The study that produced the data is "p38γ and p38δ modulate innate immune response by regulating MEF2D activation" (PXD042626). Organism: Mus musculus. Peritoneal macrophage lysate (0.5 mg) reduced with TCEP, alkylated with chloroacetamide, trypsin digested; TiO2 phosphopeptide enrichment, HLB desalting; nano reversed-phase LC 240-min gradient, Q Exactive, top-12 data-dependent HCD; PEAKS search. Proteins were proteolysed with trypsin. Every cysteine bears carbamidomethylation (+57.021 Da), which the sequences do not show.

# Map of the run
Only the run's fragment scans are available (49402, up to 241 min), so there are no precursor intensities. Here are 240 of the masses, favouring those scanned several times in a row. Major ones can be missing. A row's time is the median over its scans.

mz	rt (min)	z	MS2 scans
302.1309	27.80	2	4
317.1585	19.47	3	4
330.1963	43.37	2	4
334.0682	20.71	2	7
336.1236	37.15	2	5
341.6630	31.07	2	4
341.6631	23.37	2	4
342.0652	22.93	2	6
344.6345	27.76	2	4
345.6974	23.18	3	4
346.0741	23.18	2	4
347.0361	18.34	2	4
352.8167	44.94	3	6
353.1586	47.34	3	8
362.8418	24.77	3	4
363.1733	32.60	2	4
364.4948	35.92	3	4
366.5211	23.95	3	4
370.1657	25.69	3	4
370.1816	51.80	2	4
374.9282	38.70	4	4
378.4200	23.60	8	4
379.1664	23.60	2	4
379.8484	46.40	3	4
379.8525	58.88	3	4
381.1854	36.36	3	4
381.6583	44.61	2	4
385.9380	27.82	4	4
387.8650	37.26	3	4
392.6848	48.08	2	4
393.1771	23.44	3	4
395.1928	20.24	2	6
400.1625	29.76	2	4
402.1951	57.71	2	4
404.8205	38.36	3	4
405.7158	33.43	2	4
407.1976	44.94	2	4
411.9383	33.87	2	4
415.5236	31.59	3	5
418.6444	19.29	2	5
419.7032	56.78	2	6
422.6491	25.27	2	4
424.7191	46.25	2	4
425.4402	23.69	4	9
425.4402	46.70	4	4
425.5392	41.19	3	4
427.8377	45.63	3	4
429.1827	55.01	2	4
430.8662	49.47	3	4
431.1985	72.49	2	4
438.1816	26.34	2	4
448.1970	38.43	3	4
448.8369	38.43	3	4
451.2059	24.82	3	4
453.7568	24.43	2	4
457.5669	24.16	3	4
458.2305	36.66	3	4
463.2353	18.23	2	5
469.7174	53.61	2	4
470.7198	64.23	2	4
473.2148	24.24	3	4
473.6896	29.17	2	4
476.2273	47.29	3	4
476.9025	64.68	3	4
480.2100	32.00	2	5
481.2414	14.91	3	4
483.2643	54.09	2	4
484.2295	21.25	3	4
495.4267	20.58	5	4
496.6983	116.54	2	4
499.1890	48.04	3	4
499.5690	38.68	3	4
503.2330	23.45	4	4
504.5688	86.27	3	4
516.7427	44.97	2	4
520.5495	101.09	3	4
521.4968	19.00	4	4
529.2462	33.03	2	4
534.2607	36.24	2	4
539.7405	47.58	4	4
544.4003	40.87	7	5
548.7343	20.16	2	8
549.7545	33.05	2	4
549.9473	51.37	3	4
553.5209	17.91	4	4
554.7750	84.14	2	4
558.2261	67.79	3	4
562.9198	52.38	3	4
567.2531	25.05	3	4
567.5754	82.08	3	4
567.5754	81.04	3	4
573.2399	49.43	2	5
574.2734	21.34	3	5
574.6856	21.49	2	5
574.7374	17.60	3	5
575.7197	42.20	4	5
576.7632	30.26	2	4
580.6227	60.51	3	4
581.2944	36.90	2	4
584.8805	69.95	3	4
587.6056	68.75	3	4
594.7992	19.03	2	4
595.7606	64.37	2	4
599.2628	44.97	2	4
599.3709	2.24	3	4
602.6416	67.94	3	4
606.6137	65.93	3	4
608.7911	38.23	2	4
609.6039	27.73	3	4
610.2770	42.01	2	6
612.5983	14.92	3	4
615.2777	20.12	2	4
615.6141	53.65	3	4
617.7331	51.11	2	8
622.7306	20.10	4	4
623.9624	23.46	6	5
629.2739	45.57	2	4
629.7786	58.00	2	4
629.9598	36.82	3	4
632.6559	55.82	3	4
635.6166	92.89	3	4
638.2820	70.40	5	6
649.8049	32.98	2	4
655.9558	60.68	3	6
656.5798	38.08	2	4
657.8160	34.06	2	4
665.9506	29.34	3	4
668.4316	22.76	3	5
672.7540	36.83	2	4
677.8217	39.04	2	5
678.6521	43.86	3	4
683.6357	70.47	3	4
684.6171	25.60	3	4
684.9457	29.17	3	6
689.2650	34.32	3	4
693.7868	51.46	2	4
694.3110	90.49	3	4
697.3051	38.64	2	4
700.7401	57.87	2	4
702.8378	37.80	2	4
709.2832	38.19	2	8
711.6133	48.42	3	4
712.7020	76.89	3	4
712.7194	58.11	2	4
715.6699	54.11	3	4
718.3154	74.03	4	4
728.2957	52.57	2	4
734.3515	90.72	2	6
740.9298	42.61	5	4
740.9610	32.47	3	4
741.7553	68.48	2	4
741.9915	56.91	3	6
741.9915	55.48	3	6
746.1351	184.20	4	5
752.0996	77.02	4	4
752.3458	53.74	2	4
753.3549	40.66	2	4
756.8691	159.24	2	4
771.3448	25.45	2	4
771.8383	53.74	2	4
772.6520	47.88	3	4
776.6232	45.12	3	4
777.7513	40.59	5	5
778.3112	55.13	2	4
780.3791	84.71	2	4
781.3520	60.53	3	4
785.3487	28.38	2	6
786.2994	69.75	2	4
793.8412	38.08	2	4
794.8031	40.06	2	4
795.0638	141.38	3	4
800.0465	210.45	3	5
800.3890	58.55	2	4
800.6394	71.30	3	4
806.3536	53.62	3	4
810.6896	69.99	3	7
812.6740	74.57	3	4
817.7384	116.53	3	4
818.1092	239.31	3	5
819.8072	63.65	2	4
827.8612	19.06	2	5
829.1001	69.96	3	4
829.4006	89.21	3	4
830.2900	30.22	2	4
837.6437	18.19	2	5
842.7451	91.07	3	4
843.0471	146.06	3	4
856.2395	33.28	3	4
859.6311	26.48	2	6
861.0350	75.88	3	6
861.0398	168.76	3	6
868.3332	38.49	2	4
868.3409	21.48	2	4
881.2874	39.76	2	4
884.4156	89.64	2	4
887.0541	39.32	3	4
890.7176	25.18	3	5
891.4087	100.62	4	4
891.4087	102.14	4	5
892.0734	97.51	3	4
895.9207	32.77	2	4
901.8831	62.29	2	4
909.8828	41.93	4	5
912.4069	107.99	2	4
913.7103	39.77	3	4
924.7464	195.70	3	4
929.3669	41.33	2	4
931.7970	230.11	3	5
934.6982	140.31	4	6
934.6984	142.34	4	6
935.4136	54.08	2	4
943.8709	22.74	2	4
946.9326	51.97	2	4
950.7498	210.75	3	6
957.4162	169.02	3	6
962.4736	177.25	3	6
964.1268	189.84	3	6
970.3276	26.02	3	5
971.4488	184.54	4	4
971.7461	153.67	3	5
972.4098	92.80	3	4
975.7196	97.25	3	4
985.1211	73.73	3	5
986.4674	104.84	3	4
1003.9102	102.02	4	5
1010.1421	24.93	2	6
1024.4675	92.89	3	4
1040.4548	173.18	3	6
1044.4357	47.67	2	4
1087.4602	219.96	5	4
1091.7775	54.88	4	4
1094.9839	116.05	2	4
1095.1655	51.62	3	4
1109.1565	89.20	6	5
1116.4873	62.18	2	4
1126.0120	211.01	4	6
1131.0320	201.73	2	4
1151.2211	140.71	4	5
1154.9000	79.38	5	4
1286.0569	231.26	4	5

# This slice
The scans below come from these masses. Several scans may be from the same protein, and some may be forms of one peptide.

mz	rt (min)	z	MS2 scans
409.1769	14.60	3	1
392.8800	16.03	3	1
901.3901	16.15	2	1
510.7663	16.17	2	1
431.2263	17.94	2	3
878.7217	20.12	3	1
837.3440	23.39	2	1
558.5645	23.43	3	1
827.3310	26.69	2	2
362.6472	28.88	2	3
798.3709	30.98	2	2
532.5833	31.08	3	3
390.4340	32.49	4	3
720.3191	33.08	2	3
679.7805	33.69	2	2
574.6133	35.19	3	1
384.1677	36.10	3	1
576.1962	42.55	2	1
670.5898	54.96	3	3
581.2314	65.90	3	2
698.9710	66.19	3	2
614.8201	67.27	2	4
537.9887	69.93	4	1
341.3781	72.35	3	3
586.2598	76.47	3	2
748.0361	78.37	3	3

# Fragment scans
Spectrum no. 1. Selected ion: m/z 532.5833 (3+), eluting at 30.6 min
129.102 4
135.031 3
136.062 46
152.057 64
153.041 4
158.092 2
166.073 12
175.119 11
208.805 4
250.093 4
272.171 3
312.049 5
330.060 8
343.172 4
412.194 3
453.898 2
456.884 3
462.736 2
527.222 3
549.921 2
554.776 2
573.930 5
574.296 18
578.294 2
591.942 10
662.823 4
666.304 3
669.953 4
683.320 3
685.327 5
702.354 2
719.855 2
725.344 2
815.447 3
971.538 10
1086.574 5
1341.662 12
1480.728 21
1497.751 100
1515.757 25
Peptide call: RADS[Phospho]DRIQPSSQR - high
Annotated peaks:
129.102 4 none
135.031 3 none
136.062 46 none
152.057 64 none
153.041 4 none
158.092 2 y1-NH3
166.073 12 none
175.119 11 y1
208.805 4 none
250.093 4 none
272.171 3 none
312.049 5 none
330.060 8 none
343.172 4 b3
412.194 3 b4-H3PO4
453.898 2 none
456.884 3 none
462.736 2 b8-H3PO4(2+)
527.222 3 b5-H3PO4
549.921 2 none
554.776 2 b10-H3PO4(2+)
573.930 5 none
574.296 18 y5
578.294 2 y10-H3PO4(2+)
591.942 10 none
662.823 4 none
666.304 3 none
669.953 4 none
683.320 3 b6-H3PO4
685.327 5 y6-NH3
702.354 2 y6
719.855 2 none
725.344 2 none
815.447 3 y7
971.538 10 y8
1086.574 5 y9
1341.662 12 y12-H3PO4
1480.728 21 none
1497.751 100 none
1515.757 25 none

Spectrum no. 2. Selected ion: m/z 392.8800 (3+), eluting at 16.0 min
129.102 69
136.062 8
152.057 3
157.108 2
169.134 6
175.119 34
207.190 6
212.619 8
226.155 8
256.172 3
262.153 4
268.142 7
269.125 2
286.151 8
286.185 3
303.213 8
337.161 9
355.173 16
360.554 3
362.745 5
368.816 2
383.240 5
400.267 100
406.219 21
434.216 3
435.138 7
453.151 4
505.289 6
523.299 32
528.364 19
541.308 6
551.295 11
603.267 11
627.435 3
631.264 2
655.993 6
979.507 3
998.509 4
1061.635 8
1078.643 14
Peptide call: ERS[Phospho]PVKPKR - high
Annotated peaks:
129.102 69 none
136.062 8 none
152.057 3 none
157.108 2 y1-H2O
169.134 6 none
175.119 34 y1
207.190 6 none
212.619 8 none
226.155 8 int(KP)
256.172 3 y4-NH3(2+)
262.153 4 none
268.142 7 b2-H2O
269.125 2 b2-NH3
286.151 8 b2
286.185 3 y2-NH3
303.213 8 y2
337.161 9 none
355.173 16 b3-H3PO4
360.554 3 none
362.745 5 y6(2+)
368.816 2 none
383.240 5 y3-NH3
400.267 100 y3
406.219 21 none
434.216 3 none
435.138 7 b3-H2O
453.151 4 b3
505.289 6 none
523.299 32 none
528.364 19 y4
541.308 6 none
551.295 11 b5-H3PO4
603.267 11 none
627.435 3 y5
631.264 2 b5-H2O
655.993 6 none
979.507 3 none
998.509 4 none
1061.635 8 none
1078.643 14 none

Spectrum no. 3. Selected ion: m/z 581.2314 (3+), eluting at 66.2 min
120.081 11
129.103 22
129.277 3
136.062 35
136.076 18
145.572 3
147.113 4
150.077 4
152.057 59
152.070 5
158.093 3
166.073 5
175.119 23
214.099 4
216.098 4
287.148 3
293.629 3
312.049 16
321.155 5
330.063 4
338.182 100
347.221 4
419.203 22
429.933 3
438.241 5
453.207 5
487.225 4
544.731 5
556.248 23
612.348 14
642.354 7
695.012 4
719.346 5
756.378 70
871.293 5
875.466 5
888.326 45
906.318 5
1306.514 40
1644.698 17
Peptide call: RSQS[Phospho]DCGDFRDYR - low; RS[Phospho]QSDCGDFRDYR - low
Positional isomers that this scan does not fully resolve.
Annotated peaks for the first candidate:
120.081 11 imm(F)
129.103 22 none
129.277 3 none
136.062 35 none
136.076 18 imm(Y)
145.572 3 none
147.113 4 none
150.077 4 none
152.057 59 none
152.070 5 none
158.093 3 y1-NH3
166.073 5 none
175.119 23 y1
214.099 4 none
216.098 4 int(SQ)
287.148 3 none
293.629 3 none
312.049 16 none
321.155 5 y2-NH3
330.063 4 none
338.182 100 y2
347.221 4 none
419.203 22 int(DFR)
429.933 3 none
438.241 5 none
453.207 5 y3
487.225 4 none
544.731 5 y8(2+)
556.248 23 b5-H3PO4
612.348 14 none
642.354 7 none
695.012 4 none
719.346 5 none
756.378 70 y5
871.293 5 none
875.466 5 none
888.326 45 b8-H3PO4
906.318 5 none
1306.514 40 b11-H3PO4
1644.698 17 none

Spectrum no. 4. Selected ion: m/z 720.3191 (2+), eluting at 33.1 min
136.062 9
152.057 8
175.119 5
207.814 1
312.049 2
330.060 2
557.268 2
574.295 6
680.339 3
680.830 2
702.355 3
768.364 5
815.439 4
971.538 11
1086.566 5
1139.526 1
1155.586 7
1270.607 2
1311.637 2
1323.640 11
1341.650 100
Compared with scan 1, the neutral mass is about 156.10 Da lighter. Shared peaks include scan 1's y1, y5, y6, y7, y8 and y9.
Peptide call: ADS[Phospho]DRIQPSSQR - high
Annotated peaks:
136.062 9 none
152.057 8 none
175.119 5 y1
207.814 1 none
312.049 2 none
330.060 2 none
557.268 2 y5-NH3
574.295 6 y5
680.339 3 none
680.830 2 none
702.355 3 y6
768.364 5 b7-H3PO4
815.439 4 y7
971.538 11 y8
1086.566 5 y9
1139.526 1 none
1155.586 7 y10-H3PO4
1270.607 2 y11-H3PO4
1311.637 2 none
1323.640 11 none
1341.650 100 none

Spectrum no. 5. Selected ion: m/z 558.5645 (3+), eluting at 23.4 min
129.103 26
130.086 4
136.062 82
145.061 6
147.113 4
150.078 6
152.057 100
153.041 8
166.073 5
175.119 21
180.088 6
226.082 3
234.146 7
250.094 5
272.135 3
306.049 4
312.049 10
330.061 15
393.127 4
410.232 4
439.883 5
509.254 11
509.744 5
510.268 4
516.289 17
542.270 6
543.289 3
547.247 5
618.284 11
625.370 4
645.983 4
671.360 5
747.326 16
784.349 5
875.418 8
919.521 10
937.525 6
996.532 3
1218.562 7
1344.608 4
Peptide call: SGSGS[Phospho]GGASAKEAQEDR - low; SGS[Phospho]GSGGASAKEAQEDR - very low; SGSGSGGAS[Phospho]AKEAQEDR - very low
Positional isomers that this scan does not fully resolve.
Annotated peaks for the first candidate:
129.103 26 none
130.086 4 none
136.062 82 none
145.061 6 b2
147.113 4 none
150.078 6 none
152.057 100 none
153.041 8 none
166.073 5 none
175.119 21 y1
180.088 6 none
226.082 3 none
234.146 7 none
250.094 5 none
272.135 3 y2-H2O
306.049 4 none
312.049 10 none
330.061 15 none
393.127 4 none
410.232 4 none
439.883 5 none
509.254 11 none
509.744 5 none
510.268 4 none
516.289 17 none
542.270 6 none
543.289 3 none
547.247 5 y4
618.284 11 y5
625.370 4 none
645.983 4 none
671.360 5 none
747.326 16 y6
784.349 5 none
875.418 8 y7
919.521 10 none
937.525 6 none
996.532 3 none
1218.562 7 y12
1344.608 4 y14-H3PO4

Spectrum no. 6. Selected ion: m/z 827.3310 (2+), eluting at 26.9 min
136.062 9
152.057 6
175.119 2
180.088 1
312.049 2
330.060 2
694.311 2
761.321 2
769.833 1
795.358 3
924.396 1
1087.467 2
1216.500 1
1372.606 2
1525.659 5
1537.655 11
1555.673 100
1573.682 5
Peptide call: GGS[Phospho]REYETGGGSSSSR - fairly high
Annotated peaks:
136.062 9 none
152.057 6 none
175.119 2 y1
180.088 1 none
312.049 2 none
330.060 2 none
694.311 2 y8
761.321 2 b7-H3PO4
769.833 1 none
795.358 3 y9
924.396 1 y10
1087.467 2 y11
1216.500 1 y12
1372.606 2 y13
1525.659 5 none
1537.655 11 none
1555.673 100 none
1573.682 5 none

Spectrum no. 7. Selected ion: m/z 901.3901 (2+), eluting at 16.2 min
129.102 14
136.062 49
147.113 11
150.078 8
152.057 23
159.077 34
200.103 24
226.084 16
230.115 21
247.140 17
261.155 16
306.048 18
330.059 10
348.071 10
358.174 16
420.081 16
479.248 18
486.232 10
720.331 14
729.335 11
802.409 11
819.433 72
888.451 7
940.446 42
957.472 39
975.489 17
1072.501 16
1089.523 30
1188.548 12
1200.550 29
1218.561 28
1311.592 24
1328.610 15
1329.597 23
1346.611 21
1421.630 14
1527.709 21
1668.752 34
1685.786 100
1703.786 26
Peptide call: SAAQQENSS[Phospho]PSRGSSTK - fairly high
Annotated peaks:
129.102 14 y1-H2O
136.062 49 none
147.113 11 y1
150.078 8 none
152.057 23 none
159.077 34 b2
200.103 24 none
226.084 16 none
230.115 21 b3
247.140 17 none
261.155 16 none
306.048 18 none
330.059 10 none
348.071 10 none
358.174 16 b4
420.081 16 none
479.248 18 y5
486.232 10 b5
720.331 14 none
729.335 11 none
802.409 11 y8-NH3
819.433 72 y8
888.451 7 y9-H3PO4
940.446 42 none
957.472 39 none
975.489 17 y10-H3PO4
1072.501 16 none
1089.523 30 y11-H3PO4
1188.548 12 none
1200.550 29 none
1218.561 28 none
1311.592 24 none
1328.610 15 none
1329.597 23 none
1346.611 21 none
1421.630 14 none
1527.709 21 none
1668.752 34 none
1685.786 100 none
1703.786 26 none

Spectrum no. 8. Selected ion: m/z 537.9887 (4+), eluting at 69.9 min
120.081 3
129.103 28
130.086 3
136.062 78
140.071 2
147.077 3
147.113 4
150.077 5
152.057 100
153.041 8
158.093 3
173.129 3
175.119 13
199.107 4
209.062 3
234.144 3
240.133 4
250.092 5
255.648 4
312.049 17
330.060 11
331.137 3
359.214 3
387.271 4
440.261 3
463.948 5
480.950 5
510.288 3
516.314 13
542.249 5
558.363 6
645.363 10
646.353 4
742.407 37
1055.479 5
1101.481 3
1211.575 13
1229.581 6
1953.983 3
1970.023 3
Peptide call: RRNT[Phospho]CNS[Phospho]TEKPEELVR - low; RRNT[Phospho]CNST[Phospho]EKPEELVR - very low
Positional isomers that this scan does not fully resolve.
Annotated peaks for the first candidate:
120.081 3 none
129.103 28 none
130.086 3 none
136.062 78 none
140.071 2 none
147.077 3 none
147.113 4 none
150.077 5 none
152.057 100 none
153.041 8 none
158.093 3 y1-NH3
173.129 3 none
175.119 13 y1
199.107 4 none
209.062 3 none
234.144 3 none
240.133 4 none
250.092 5 none
255.648 4 b4-H3PO4(2+)
312.049 17 none
330.060 11 none
331.137 3 none
359.214 3 none
387.271 4 y3
440.261 3 none
463.948 5 none
480.950 5 none
510.288 3 b4-H3PO4
516.314 13 y4
542.249 5 none
558.363 6 none
645.363 10 y5
646.353 4 none
742.407 37 y6
1055.479 5 none
1101.481 3 none
1211.575 13 none
1229.581 6 none
1953.983 3 none
1970.023 3 none

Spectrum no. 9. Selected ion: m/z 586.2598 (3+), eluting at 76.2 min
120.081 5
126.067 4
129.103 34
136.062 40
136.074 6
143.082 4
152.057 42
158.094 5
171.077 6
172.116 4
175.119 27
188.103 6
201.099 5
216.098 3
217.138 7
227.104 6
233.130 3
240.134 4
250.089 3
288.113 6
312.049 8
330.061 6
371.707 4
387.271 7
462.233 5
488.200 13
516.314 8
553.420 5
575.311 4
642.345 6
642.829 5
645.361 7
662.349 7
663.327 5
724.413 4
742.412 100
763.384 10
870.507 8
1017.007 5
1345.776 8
Peptide call: NTCNS[Phospho]TEKPEELVR - medium; NTCNST[Phospho]EKPEELVR - very low
Positional isomers that this scan does not fully resolve.
Annotated peaks for the first candidate:
120.081 5 none
126.067 4 none
129.103 34 none
136.062 40 none
136.074 6 none
143.082 4 none
152.057 42 none
158.094 5 y1-NH3
171.077 6 none
172.116 4 none
175.119 27 y1
188.103 6 a2
201.099 5 none
216.098 3 b2
217.138 7 none
227.104 6 int(PE)
233.130 3 none
240.134 4 none
250.089 3 none
288.113 6 none
312.049 8 none
330.061 6 none
371.707 4 y6(2+)
387.271 7 y3
462.233 5 none
488.200 13 none
516.314 8 y4
553.420 5 none
575.311 4 none
642.345 6 none
642.829 5 none
645.361 7 y5
662.349 7 none
663.327 5 none
724.413 4 none
742.412 100 y6
763.384 10 none
870.507 8 y7
1017.007 5 none
1345.776 8 none

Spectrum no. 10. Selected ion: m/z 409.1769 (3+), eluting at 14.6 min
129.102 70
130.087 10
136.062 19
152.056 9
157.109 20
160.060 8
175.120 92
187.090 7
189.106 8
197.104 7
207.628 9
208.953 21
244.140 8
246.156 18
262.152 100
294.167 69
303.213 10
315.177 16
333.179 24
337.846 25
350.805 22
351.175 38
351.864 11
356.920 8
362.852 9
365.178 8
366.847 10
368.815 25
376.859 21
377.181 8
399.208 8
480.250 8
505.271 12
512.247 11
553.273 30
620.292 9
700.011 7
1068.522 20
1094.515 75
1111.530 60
Peptide call: RHT[Phospho]MDKDSR - high
Annotated peaks:
129.102 70 none
130.087 10 none
136.062 19 none
152.056 9 none
157.109 20 y1-H2O
160.060 8 none
175.120 92 y1
187.090 7 none
189.106 8 b3-H3PO4(2+)
197.104 7 none
207.628 9 none
208.953 21 none
244.140 8 y2-H2O
246.156 18 none
262.152 100 y2
294.167 69 b2
303.213 10 none
315.177 16 none
333.179 24 none
337.846 25 none
350.805 22 none
351.175 38 none
351.864 11 none
356.920 8 none
362.852 9 none
365.178 8 none
366.847 10 none
368.815 25 none
376.859 21 none
377.181 8 y3
399.208 8 none
480.250 8 none
505.271 12 y4
512.247 11 none
553.273 30 none
620.292 9 y5
700.011 7 none
1068.522 20 none
1094.515 75 none
1111.530 60 none

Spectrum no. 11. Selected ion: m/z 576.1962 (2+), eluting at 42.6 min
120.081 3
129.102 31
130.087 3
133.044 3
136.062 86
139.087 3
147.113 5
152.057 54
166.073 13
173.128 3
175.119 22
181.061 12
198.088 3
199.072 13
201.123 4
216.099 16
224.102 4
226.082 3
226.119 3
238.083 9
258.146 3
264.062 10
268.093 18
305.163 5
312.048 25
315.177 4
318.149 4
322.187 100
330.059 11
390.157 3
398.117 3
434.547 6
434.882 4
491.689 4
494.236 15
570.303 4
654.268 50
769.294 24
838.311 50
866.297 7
Peptide call: SQS[Phospho]DCGDFR - high
Annotated peaks:
120.081 3 imm(F)
129.102 31 none
130.087 3 none
133.044 3 imm(C(cam))
136.062 86 none
139.087 3 none
147.113 5 none
152.057 54 none
166.073 13 none
173.128 3 none
175.119 22 y1
181.061 12 none
198.088 3 b2-H2O
199.072 13 b2-NH3
201.123 4 none
216.099 16 b2
224.102 4 none
226.082 3 none
226.119 3 none
238.083 9 none
258.146 3 none
264.062 10 none
268.093 18 none
305.163 5 y2-NH3
312.048 25 none
315.177 4 none
318.149 4 none
322.187 100 y2
330.059 11 none
390.157 3 none
398.117 3 none
434.547 6 none
434.882 4 none
491.689 4 none
494.236 15 y4
570.303 4 none
654.268 50 y5
769.294 24 y6
838.311 50 y7-H3PO4
866.297 7 none

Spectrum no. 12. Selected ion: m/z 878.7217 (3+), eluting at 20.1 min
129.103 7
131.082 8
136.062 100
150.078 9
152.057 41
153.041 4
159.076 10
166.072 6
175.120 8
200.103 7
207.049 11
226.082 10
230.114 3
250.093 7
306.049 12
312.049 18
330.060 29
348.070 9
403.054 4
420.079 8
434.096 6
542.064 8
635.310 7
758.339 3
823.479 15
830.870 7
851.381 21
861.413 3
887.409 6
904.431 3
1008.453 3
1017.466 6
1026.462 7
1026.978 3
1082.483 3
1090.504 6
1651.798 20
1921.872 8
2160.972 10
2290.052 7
Against scan 7, this peptide measures about 832.38 Da heavier. The peaks in common include that scan's b2 and b3. Moved by the same mass: that scan's y8 to 1651.798 (y17 here).
Peptide call: SAAQQENSS[Phospho]PSRGSSTKSESGGTSAR - low; SAAQQENS[Phospho]SPSRGSSTKSESGGTSAR - very low
Positional isomers that this scan does not fully resolve.
Annotated peaks for the first candidate:
129.103 7 none
131.082 8 a2
136.062 100 none
150.078 9 none
152.057 41 none
153.041 4 none
159.076 10 b2
166.072 6 none
175.120 8 y1
200.103 7 none
207.049 11 none
226.082 10 none
230.114 3 b3
250.093 7 none
306.049 12 none
312.049 18 none
330.060 29 none
348.070 9 none
403.054 4 none
420.079 8 none
434.096 6 none
542.064 8 none
635.310 7 y7
758.339 3 none
823.479 15 none
830.870 7 none
851.381 21 y9
861.413 3 none
887.409 6 none
904.431 3 y19-H3PO4(2+)
1008.453 3 none
1017.466 6 none
1026.462 7 none
1026.978 3 none
1082.483 3 none
1090.504 6 none
1651.798 20 y17
1921.872 8 none
2160.972 10 none
2290.052 7 none

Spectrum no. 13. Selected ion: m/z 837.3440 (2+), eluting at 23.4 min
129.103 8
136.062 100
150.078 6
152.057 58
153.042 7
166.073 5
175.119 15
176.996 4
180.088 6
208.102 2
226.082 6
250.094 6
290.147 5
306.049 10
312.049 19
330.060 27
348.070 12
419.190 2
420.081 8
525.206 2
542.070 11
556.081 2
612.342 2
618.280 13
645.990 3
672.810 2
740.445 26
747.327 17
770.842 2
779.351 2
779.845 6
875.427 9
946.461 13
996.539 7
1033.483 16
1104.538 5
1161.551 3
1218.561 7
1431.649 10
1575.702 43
Peptide call: SGSGS[Phospho]GGASAKEAQEDR - fairly high; SGS[Phospho]GSGGASAKEAQEDR - very low
Positional isomers that this scan does not fully resolve.
Annotated peaks for the first candidate:
129.103 8 none
136.062 100 none
150.078 6 none
152.057 58 none
153.042 7 none
166.073 5 none
175.119 15 y1
176.996 4 none
180.088 6 none
208.102 2 none
226.082 6 none
250.094 6 none
290.147 5 y2
306.049 10 none
312.049 19 none
330.060 27 none
348.070 12 none
419.190 2 y3
420.081 8 none
525.206 2 none
542.070 11 none
556.081 2 none
612.342 2 none
618.280 13 y5
645.990 3 none
672.810 2 y14-H3PO4(2+)
740.445 26 none
747.327 17 y6
770.842 2 none
779.351 2 none
779.845 6 none
875.427 9 y7
946.461 13 y8
996.539 7 none
1033.483 16 y9
1104.538 5 y10
1161.551 3 y11
1218.561 7 y12
1431.649 10 y15-H3PO4
1575.702 43 none

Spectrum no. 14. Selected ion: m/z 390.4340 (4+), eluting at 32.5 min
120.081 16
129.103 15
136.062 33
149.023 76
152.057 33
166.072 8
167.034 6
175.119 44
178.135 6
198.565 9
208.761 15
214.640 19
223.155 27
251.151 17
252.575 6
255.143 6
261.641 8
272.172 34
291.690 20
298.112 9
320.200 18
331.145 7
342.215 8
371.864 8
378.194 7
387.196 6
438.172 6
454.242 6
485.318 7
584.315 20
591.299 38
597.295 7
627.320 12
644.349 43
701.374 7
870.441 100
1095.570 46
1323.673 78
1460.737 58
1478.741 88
Peptide call: HLDRS[Phospho]PESERPR - high
Annotated peaks:
120.081 16 none
129.103 15 none
136.062 33 none
149.023 76 none
152.057 33 none
166.072 8 none
167.034 6 none
175.119 44 y1
178.135 6 none
198.565 9 none
208.761 15 none
214.640 19 y3(2+)
223.155 27 a2
251.151 17 b2
252.575 6 none
255.143 6 y2-NH3
261.641 8 b4(2+)
272.172 34 y2
291.690 20 none
298.112 9 none
320.200 18 none
331.145 7 none
342.215 8 none
371.864 8 none
378.194 7 y6-H2O(2+)
387.196 6 y6(2+)
438.172 6 none
454.242 6 none
485.318 7 none
584.315 20 none
591.299 38 b5-H3PO4
597.295 7 none
627.320 12 y5-NH3
644.349 43 y5
701.374 7 none
870.441 100 y7
1095.570 46 y9-H3PO4
1323.673 78 y11-H3PO4
1460.737 58 none
1478.741 88 none

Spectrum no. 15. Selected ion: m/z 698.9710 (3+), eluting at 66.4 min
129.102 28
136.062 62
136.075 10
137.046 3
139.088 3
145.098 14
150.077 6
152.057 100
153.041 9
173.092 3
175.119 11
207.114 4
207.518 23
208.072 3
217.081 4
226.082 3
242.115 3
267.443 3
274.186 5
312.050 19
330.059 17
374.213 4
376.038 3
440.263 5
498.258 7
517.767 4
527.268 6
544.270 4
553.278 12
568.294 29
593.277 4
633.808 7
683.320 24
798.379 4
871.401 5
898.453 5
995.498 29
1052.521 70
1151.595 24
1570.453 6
Peptide call: TAS[Phospho]CSELDVGPSKDGHQAR - fairly high; TASCS[Phospho]ELDVGPSKDGHQAR - very low
Positional isomers that this scan does not fully resolve.
Annotated peaks for the first candidate:
129.102 28 none
136.062 62 none
136.075 10 none
137.046 3 none
139.088 3 none
145.098 14 a2
150.077 6 none
152.057 100 none
153.041 9 none
173.092 3 b2
175.119 11 y1
207.114 4 none
207.518 23 none
208.072 3 none
217.081 4 int(SE)
226.082 3 none
242.115 3 b3-H3PO4
267.443 3 none
274.186 5 none
312.050 19 none
330.059 17 none
374.213 4 y3
376.038 3 none
440.263 5 none
498.258 7 y9(2+)
517.767 4 y10-H2O(2+)
527.268 6 none
544.270 4 none
553.278 12 none
568.294 29 y5
593.277 4 none
633.808 7 y12(2+)
683.320 24 y6
798.379 4 y15(2+)
871.401 5 none
898.453 5 y8
995.498 29 y9
1052.521 70 y10
1151.595 24 y11
1570.453 6 none

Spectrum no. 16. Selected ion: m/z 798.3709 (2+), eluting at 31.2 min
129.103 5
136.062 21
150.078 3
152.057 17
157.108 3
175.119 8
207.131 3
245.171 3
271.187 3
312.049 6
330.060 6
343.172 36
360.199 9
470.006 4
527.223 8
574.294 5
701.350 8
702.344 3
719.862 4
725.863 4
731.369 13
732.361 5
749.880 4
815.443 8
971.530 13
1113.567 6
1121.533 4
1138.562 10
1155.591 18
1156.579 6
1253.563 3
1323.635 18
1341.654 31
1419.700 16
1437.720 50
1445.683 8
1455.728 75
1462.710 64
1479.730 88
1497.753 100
The same neutral mass as scan 1, in a different charge state. Recurring here: that scan's b3, y1, y5, y7 and y8.
Peptide call: RADS[Phospho]DRIQPSSQR - high
Annotated peaks:
129.103 5 none
136.062 21 none
150.078 3 none
152.057 17 none
157.108 3 y1-H2O
175.119 8 y1
207.131 3 none
245.171 3 none
271.187 3 none
312.049 6 none
330.060 6 none
343.172 36 b3
360.199 9 none
470.006 4 none
527.223 8 b5-H3PO4
574.294 5 y5
701.350 8 none
702.344 3 none
719.862 4 none
725.863 4 none
731.369 13 none
732.361 5 none
749.880 4 none
815.443 8 y7
971.530 13 y8
1113.567 6 none
1121.533 4 none
1138.562 10 none
1155.591 18 y10-H3PO4
1156.579 6 none
1253.563 3 y10
1323.635 18 b12-H3PO4
1341.654 31 y12-H3PO4
1419.700 16 none
1437.720 50 none
1445.683 8 none
1455.728 75 none
1462.710 64 none
1479.730 88 none
1497.753 100 none

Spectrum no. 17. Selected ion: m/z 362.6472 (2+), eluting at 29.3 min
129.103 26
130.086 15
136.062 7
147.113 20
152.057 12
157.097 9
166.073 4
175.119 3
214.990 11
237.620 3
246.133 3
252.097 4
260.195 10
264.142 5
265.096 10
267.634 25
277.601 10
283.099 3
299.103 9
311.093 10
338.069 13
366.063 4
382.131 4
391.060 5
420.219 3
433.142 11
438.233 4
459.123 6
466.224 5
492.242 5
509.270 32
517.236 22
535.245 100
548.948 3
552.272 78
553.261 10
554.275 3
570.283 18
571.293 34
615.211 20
Peptide call: no reliable match

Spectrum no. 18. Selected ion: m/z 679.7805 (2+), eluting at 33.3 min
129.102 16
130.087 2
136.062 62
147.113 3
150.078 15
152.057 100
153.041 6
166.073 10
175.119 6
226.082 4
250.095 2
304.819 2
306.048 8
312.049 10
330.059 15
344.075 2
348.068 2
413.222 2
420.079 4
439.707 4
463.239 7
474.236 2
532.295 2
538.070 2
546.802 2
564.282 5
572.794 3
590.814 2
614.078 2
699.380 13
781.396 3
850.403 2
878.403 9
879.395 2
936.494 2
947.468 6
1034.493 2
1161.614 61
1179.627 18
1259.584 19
Peptide call: KS[Phospho]PSADS[Phospho]IHTR - low; KS[Phospho]PS[Phospho]ADSIHTR - very low; KSPS[Phospho]ADS[Phospho]IHTR - very low
Positional isomers that this scan does not fully resolve.
Annotated peaks for the first candidate:
129.102 16 none
130.087 2 none
136.062 62 none
147.113 3 none
150.078 15 none
152.057 100 none
153.041 6 none
166.073 10 none
175.119 6 y1
226.082 4 none
250.095 2 none
304.819 2 none
306.048 8 none
312.049 10 none
330.059 15 none
344.075 2 none
348.068 2 none
413.222 2 y3
420.079 4 none
439.707 4 none
463.239 7 none
474.236 2 none
532.295 2 none
538.070 2 none
546.802 2 none
564.282 5 none
572.794 3 none
590.814 2 none
614.078 2 none
699.380 13 none
781.396 3 y7-H3PO4
850.403 2 none
878.403 9 none
879.395 2 none
936.494 2 none
947.468 6 none
1034.493 2 none
1161.614 61 none
1179.627 18 none
1259.584 19 none

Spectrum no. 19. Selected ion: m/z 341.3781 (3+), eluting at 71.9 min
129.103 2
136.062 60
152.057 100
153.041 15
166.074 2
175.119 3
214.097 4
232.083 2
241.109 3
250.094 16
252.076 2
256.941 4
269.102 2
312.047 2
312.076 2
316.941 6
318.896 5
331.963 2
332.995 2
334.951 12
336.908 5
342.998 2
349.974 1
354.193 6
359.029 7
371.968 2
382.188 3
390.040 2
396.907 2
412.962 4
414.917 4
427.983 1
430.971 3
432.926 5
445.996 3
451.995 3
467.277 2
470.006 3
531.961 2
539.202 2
Peptide call: none found

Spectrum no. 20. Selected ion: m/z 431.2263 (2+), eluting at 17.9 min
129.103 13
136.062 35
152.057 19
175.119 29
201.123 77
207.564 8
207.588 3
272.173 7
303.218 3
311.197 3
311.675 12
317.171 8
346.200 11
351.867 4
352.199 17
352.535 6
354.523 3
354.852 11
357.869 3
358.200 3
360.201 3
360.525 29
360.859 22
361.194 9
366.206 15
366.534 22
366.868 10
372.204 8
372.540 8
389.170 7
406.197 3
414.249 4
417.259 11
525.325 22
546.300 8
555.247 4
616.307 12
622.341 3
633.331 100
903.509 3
Peptide call: DISENKR - fairly high
Annotated peaks:
129.103 13 none
136.062 35 none
152.057 19 none
175.119 29 y1
201.123 77 a2
207.564 8 none
207.588 3 none
272.173 7 none
303.218 3 y2
311.197 3 none
311.675 12 none
317.171 8 y5(2+)
346.200 11 none
351.867 4 none
352.199 17 none
352.535 6 none
354.523 3 none
354.852 11 none
357.869 3 none
358.200 3 none
360.201 3 none
360.525 29 none
360.859 22 none
361.194 9 none
366.206 15 none
366.534 22 none
366.868 10 none
372.204 8 none
372.540 8 none
389.170 7 none
406.197 3 none
414.249 4 none
417.259 11 y3
525.325 22 none
546.300 8 y4
555.247 4 none
616.307 12 y5-NH3
622.341 3 none
633.331 100 y5
903.509 3 none

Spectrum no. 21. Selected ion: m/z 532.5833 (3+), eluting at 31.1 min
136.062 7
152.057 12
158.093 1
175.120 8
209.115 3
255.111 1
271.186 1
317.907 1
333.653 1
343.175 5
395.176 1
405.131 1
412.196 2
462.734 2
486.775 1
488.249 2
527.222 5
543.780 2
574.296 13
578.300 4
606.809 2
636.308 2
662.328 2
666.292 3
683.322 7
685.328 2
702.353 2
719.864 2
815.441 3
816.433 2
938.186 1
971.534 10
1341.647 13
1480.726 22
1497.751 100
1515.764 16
Same precursor as scan 1 and at about the same time. The peaks in common include that scan's b3, y1, y5, y6, y7 and y8.
Peptide call: RADS[Phospho]DRIQPSSQR - high
Annotated peaks:
136.062 7 none
152.057 12 none
158.093 1 y1-NH3
175.120 8 y1
209.115 3 none
255.111 1 none
271.186 1 none
317.907 1 none
333.653 1 none
343.175 5 b3
395.176 1 none
405.131 1 none
412.196 2 b4-H3PO4
462.734 2 b8-H3PO4(2+)
486.775 1 none
488.249 2 none
527.222 5 b5-H3PO4
543.780 2 y9(2+)
574.296 13 y5
578.300 4 y10-H3PO4(2+)
606.809 2 none
636.308 2 none
662.328 2 b12-H3PO4(2+)
666.292 3 none
683.322 7 b6-H3PO4
685.328 2 y6-NH3
702.353 2 y6
719.864 2 none
815.441 3 y7
816.433 2 none
938.186 1 none
971.534 10 y8
1341.647 13 y12-H3PO4
1480.726 22 none
1497.751 100 none
1515.764 16 none

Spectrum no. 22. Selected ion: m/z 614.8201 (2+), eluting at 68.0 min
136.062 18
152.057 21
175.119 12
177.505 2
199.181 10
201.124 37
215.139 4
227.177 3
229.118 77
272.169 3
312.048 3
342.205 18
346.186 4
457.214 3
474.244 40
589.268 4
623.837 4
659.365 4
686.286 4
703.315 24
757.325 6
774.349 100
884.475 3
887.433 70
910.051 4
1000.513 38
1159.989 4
Peptide call: VEIIANDQGNR - high
Annotated peaks:
136.062 18 none
152.057 21 none
175.119 12 y1
177.505 2 none
199.181 10 int(II-CO)
201.124 37 a2
215.139 4 none
227.177 3 int(II)
229.118 77 b2
272.169 3 none
312.048 3 none
342.205 18 b3
346.186 4 y3
457.214 3 y4-NH3
474.244 40 y4
589.268 4 y5
623.837 4 none
659.365 4 none
686.286 4 y6-NH3
703.315 24 y6
757.325 6 y7-NH3
774.349 100 y7
884.475 3 none
887.433 70 y8
910.051 4 none
1000.513 38 y9
1159.989 4 none

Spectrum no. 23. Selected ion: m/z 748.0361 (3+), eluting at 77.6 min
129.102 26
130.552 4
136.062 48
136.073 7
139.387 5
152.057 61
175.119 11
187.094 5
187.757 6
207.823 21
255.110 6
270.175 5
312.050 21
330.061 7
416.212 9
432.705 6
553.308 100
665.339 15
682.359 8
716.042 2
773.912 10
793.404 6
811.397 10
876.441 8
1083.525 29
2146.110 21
Peptide call: DRPVS[Phospho]QPSLVGSKEEPPPSR - medium; DRPVSQPS[Phospho]LVGSKEEPPPSR - very low; DRPVSQPSLVGS[Phospho]KEEPPPSR - very low
Positional isomers that this scan does not fully resolve.
Annotated peaks for the first candidate:
129.102 26 none
130.552 4 none
136.062 48 none
136.073 7 none
139.387 5 none
152.057 61 none
175.119 11 y1
187.094 5 none
187.757 6 none
207.823 21 none
255.110 6 b2-NH3
270.175 5 none
312.050 21 none
330.061 7 none
416.212 9 none
432.705 6 none
553.308 100 y5
665.339 15 b6-H3PO4
682.359 8 y6
716.042 2 none
773.912 10 none
793.404 6 none
811.397 10 y7
876.441 8 none
1083.525 29 y10
2146.110 21 none

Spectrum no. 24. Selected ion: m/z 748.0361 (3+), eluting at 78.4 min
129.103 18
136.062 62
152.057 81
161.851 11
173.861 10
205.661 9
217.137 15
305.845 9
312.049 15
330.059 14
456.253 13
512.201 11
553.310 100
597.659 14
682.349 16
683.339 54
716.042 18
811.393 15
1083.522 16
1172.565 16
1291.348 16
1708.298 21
Peptide call: DRPVSQPS[Phospho]LVGSKEEPPPSR - medium; DRPVSQPSLVGS[Phospho]KEEPPPSR - very low
Positional isomers that this scan does not fully resolve.
Annotated peaks for the first candidate:
129.103 18 none
136.062 62 none
152.057 81 none
161.851 11 none
173.861 10 none
205.661 9 none
217.137 15 none
305.845 9 none
312.049 15 none
330.059 14 none
456.253 13 y4
512.201 11 none
553.310 100 y5
597.659 14 none
682.349 16 y6
683.339 54 b6
716.042 18 none
811.393 15 y7
1083.522 16 y10
1172.565 16 none
1291.348 16 none
1708.298 21 none

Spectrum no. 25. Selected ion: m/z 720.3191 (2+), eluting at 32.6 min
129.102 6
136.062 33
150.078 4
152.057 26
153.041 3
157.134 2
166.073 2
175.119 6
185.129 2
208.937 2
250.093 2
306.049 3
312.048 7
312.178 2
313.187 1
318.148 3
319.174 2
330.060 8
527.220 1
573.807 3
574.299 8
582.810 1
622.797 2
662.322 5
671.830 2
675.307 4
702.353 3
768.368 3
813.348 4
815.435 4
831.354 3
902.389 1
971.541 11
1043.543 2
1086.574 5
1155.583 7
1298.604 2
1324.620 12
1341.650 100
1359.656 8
The same precursor as scan 4 and at about the same time. Recurring here: that scan's y1, y5, y6, y7, y8 and y9.
Peptide call: ADS[Phospho]DRIQPSSQR - high
Annotated peaks:
129.102 6 none
136.062 33 none
150.078 4 none
152.057 26 none
153.041 3 none
157.134 2 none
166.073 2 none
175.119 6 y1
185.129 2 none
208.937 2 none
250.093 2 none
306.049 3 none
312.048 7 none
312.178 2 none
313.187 1 none
318.148 3 none
319.174 2 none
330.060 8 none
527.220 1 b5-H3PO4
573.807 3 none
574.299 8 y5
582.810 1 none
622.797 2 none
662.322 5 none
671.830 2 none
675.307 4 none
702.353 3 y6
768.368 3 b7-H3PO4
813.348 4 none
815.435 4 y7
831.354 3 none
902.389 1 none
971.541 11 y8
1043.543 2 none
1086.574 5 y9
1155.583 7 y10-H3PO4
1298.604 2 none
1324.620 12 none
1341.650 100 none
1359.656 8 none

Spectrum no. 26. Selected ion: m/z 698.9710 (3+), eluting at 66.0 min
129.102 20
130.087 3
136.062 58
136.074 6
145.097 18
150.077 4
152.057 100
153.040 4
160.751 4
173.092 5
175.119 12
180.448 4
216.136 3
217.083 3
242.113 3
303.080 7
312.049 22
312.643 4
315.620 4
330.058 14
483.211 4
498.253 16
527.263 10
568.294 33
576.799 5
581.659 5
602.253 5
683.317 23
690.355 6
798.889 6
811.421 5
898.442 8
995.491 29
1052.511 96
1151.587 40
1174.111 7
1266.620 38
The same precursor as scan 15 and at about the same time. Shared peaks include scan 15's y1, y5, y6, y8, y9, y9(2+), y10 and y11.
Peptide call: TAS[Phospho]CSELDVGPSKDGHQAR - medium; TASCS[Phospho]ELDVGPSKDGHQAR - very low
Positional isomers that this scan does not fully resolve.
Annotated peaks for the first candidate:
129.102 20 none
130.087 3 none
136.062 58 none
136.074 6 none
145.097 18 a2
150.077 4 none
152.057 100 none
153.040 4 none
160.751 4 none
173.092 5 b2
175.119 12 y1
180.448 4 none
216.136 3 int(SK)
217.083 3 int(SE)
242.113 3 b3-H3PO4
303.080 7 none
312.049 22 none
312.643 4 none
315.620 4 none
330.058 14 none
483.211 4 none
498.253 16 y9(2+)
527.263 10 none
568.294 33 y5
576.799 5 none
581.659 5 none
602.253 5 none
683.317 23 y6
690.355 6 y13(2+)
798.889 6 none
811.421 5 y7
898.442 8 y8
995.491 29 y9
1052.511 96 y10
1151.587 40 y11
1174.111 7 none
1266.620 38 y12

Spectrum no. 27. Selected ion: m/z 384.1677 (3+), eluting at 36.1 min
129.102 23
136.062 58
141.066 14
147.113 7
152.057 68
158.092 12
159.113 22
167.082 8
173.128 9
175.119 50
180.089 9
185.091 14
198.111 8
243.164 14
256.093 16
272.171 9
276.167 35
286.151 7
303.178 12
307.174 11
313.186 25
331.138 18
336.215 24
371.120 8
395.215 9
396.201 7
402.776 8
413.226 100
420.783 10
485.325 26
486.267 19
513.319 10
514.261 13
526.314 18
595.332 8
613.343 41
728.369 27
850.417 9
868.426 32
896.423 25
Peptide call: SPS[Phospho]ADSIHTR - low; S[Phospho]PSADSIHTR - very low
Positional isomers that this scan does not fully resolve.
Annotated peaks for the first candidate:
129.102 23 none
136.062 58 none
141.066 14 none
147.113 7 none
152.057 68 none
158.092 12 y1-NH3
159.113 22 none
167.082 8 b2-H2O
173.128 9 none
175.119 50 y1
180.089 9 none
185.091 14 b2
198.111 8 y3-H2O(2+)
243.164 14 none
256.093 16 none
272.171 9 none
276.167 35 y2
286.151 7 none
303.178 12 none
307.174 11 y5(2+)
313.186 25 none
331.138 18 none
336.215 24 none
371.120 8 none
395.215 9 y3-H2O
396.201 7 y3-NH3
402.776 8 none
413.226 100 y3
420.783 10 none
485.325 26 none
486.267 19 none
513.319 10 none
514.261 13 none
526.314 18 y4
595.332 8 y5-H2O
613.343 41 y5
728.369 27 y6
850.417 9 none
868.426 32 y8-H3PO4
896.423 25 none

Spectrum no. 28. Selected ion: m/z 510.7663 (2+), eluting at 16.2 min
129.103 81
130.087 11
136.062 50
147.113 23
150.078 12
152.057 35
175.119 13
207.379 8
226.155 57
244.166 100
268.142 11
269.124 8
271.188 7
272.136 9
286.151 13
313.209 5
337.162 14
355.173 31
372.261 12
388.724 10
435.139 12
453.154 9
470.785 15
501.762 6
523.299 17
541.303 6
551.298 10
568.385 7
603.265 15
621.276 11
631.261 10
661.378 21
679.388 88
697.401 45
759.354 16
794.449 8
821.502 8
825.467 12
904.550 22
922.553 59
Compared with scan 2, this peptide measures about 156.10 Da lighter. Recurring here: that scan's b2 and b3. Moved by the same mass: that scan's y2 to 147.113 (y1 here), y3 to 244.166 (y2 here), y4 to 372.261 (y3 here).
Peptide call: ERS[Phospho]PVKPK - high
Annotated peaks:
129.103 81 y1-H2O
130.087 11 y1-NH3
136.062 50 none
147.113 23 y1
150.078 12 none
152.057 35 none
175.119 13 none
207.379 8 none
226.155 57 y2-H2O
244.166 100 y2
268.142 11 b2-H2O
269.124 8 b2-NH3
271.188 7 none
272.136 9 none
286.151 13 b2
313.209 5 none
337.162 14 none
355.173 31 b3-H3PO4
372.261 12 y3
388.724 10 b7-H3PO4(2+)
435.139 12 b3-H2O
453.154 9 b3
470.785 15 none
501.762 6 precursor-H2O(2+)
523.299 17 none
541.303 6 none
551.298 10 b5-H3PO4
568.385 7 y5
603.265 15 none
621.276 11 none
631.261 10 b5-H2O
661.378 21 none
679.388 88 b6-H3PO4
697.401 45 none
759.354 16 b6-H2O
794.449 8 none
821.502 8 none
825.467 12 none
904.550 22 none
922.553 59 none

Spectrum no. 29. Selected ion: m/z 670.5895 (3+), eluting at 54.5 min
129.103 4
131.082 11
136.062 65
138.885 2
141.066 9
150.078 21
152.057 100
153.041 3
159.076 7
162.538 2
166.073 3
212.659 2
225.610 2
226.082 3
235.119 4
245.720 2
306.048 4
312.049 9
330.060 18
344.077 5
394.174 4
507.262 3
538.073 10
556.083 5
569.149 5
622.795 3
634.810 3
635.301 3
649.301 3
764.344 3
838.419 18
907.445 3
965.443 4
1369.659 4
Peptide call: GTEDGSGS[Phospho]PHS[Phospho]PPHLCSK - medium; GTEDGS[Phospho]GSPHS[Phospho]PPHLCSK - very low; GT[Phospho]EDGSGSPHS[Phospho]PPHLCSK - very low
Positional isomers that this scan does not fully resolve.
Annotated peaks for the first candidate:
129.103 4 y1-H2O
131.082 11 a2
136.062 65 none
138.885 2 none
141.066 9 b2-H2O
150.078 21 none
152.057 100 none
153.041 3 none
159.076 7 b2
162.538 2 none
166.073 3 none
212.659 2 none
225.610 2 none
226.082 3 none
235.119 4 none
245.720 2 none
306.048 4 none
312.049 9 none
330.060 18 none
344.077 5 none
394.174 4 y3
507.262 3 y4
538.073 10 none
556.083 5 none
569.149 5 none
622.795 3 none
634.810 3 none
635.301 3 none
649.301 3 none
764.344 3 none
838.419 18 y7
907.445 3 y8-H3PO4
965.443 4 none
1369.659 4 none

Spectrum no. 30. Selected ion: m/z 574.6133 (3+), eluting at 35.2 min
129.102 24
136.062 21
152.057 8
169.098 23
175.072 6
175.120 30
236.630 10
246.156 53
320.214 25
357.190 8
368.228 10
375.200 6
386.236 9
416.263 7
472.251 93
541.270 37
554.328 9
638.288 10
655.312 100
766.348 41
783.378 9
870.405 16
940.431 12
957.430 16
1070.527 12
Peptide call: KKEPAISSQNS[Phospho]PEAR - high
Annotated peaks:
129.102 24 b2(2+)
136.062 21 none
152.057 8 none
169.098 23 int(PA)
175.072 6 int(SS)
175.120 30 y1
236.630 10 y4(2+)
246.156 53 y2
320.214 25 none
357.190 8 y3-H2O
368.228 10 b3-H2O
375.200 6 y3
386.236 9 b3
416.263 7 none
472.251 93 y4
541.270 37 y5-H3PO4
554.328 9 b5
638.288 10 none
655.312 100 y6-H3PO4
766.348 41 none
783.378 9 y7-H3PO4
870.405 16 y8-H3PO4
940.431 12 none
957.430 16 y9-H3PO4
1070.527 12 y10-H3PO4

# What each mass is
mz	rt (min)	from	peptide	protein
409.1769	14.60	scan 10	RHT[Phospho]MDKDSR	Wnk1
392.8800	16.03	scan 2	ERS[Phospho]PVKPKR	Rbm15
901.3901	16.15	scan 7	SAAQQENSS[Phospho]PSRGSSTK	Cdkn2aip
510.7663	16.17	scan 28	ERS[Phospho]PVKPK	Rbm15
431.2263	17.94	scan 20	DISENKR	Hspa8
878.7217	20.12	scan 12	SAAQQENSS[Phospho]PSRGSSTKSESGGTSAR (uncertain)	Cdkn2aip, if the peptide is right
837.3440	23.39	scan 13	SGSGS[Phospho]GGASAKEAQEDR (site uncertain)	Wnk1
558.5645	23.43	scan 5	SGSGS[Phospho]GGASAKEAQEDR (site uncertain)	Wnk1
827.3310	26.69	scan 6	GGS[Phospho]REYETGGGSSSSR	Rbm15
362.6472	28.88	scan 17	unassigned	-
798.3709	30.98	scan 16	RADS[Phospho]DRIQPSSQR	Plekho1
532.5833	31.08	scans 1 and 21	RADS[Phospho]DRIQPSSQR	Plekho1
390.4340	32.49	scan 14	HLDRS[Phospho]PESERPR	Rbm15
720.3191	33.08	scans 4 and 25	ADS[Phospho]DRIQPSSQR	Plekho1
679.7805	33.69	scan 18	KS[Phospho]PSADS[Phospho]IHTR (site uncertain)	Inpp5f
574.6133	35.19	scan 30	KKEPAISSQNS[Phospho]PEAR	Tcea1
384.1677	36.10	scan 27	SPS[Phospho]ADSIHTR (site uncertain)	Inpp5f
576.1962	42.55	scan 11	SQS[Phospho]DCGDFR	Rcsd1
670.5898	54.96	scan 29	GTEDGSGS[Phospho]PHS[Phospho]PPHLCSK (site uncertain)	Wnk1
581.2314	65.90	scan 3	RSQS[Phospho]DCGDFRDYR (site uncertain)	Rcsd1
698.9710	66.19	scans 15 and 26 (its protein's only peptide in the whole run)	TAS[Phospho]CSELDVGPSKDGHQAR (site uncertain)	Kif13a (rests on one peptide)
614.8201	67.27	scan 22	VEIIANDQGNR	Hspa8 (or a close relative)
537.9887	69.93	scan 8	RRNT[Phospho]CNS[Phospho]TEKPEELVR (site uncertain)	Rcsd1
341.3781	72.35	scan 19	unassigned	-
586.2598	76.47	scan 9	NTCNS[Phospho]TEKPEELVR (site uncertain)	Rcsd1
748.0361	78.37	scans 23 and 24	DRPVSQPS[Phospho]LVGSKEEPPPSR (site uncertain)	Wnk1

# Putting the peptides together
- Scans 1, 4, 16, 21 and 25: 2 peptides of Pleckstrin homology domain-containing family O member 1 (Plekho1, Q9JIY0). These scans cover residues 223-235 of its 408 residues.
- Scans 2, 6, 14 and 28: 4 peptides of RNA-binding protein 15 (Rbm15, Q0VBL3). These scans cover residues 49-57, 106-121 and 651-662 of its 962 residues.
- Scans 3, 8, 9 and 11: 4 peptides of CapZ-interacting protein (Rcsd1, Q3UZA1). These scans cover residues 176-188 and 240-255 of its 412 residues.
- Scans 5, 10, 13, 23, 24 and 29: 4 peptides of Serine/threonine-protein kinase WNK1 (Wnk1, P83741). These scans cover residues 56-64, 161-197 and 2017-2034 of its 2377 residues.
- Scans 18 and 27: 2 peptides of Phosphatidylinositide phosphatase SAC2 (Inpp5f, Q8CDA1). These scans cover residues 940-950 of its 1132 residues.
- Scans 20 and 22: 2 peptides of Heat shock cognate 71 kDa protein (Hspa8, P63017). These scans cover residues 26-36 and 252-258 of its 646 residues. 1 of the peptides could also come from a close relative.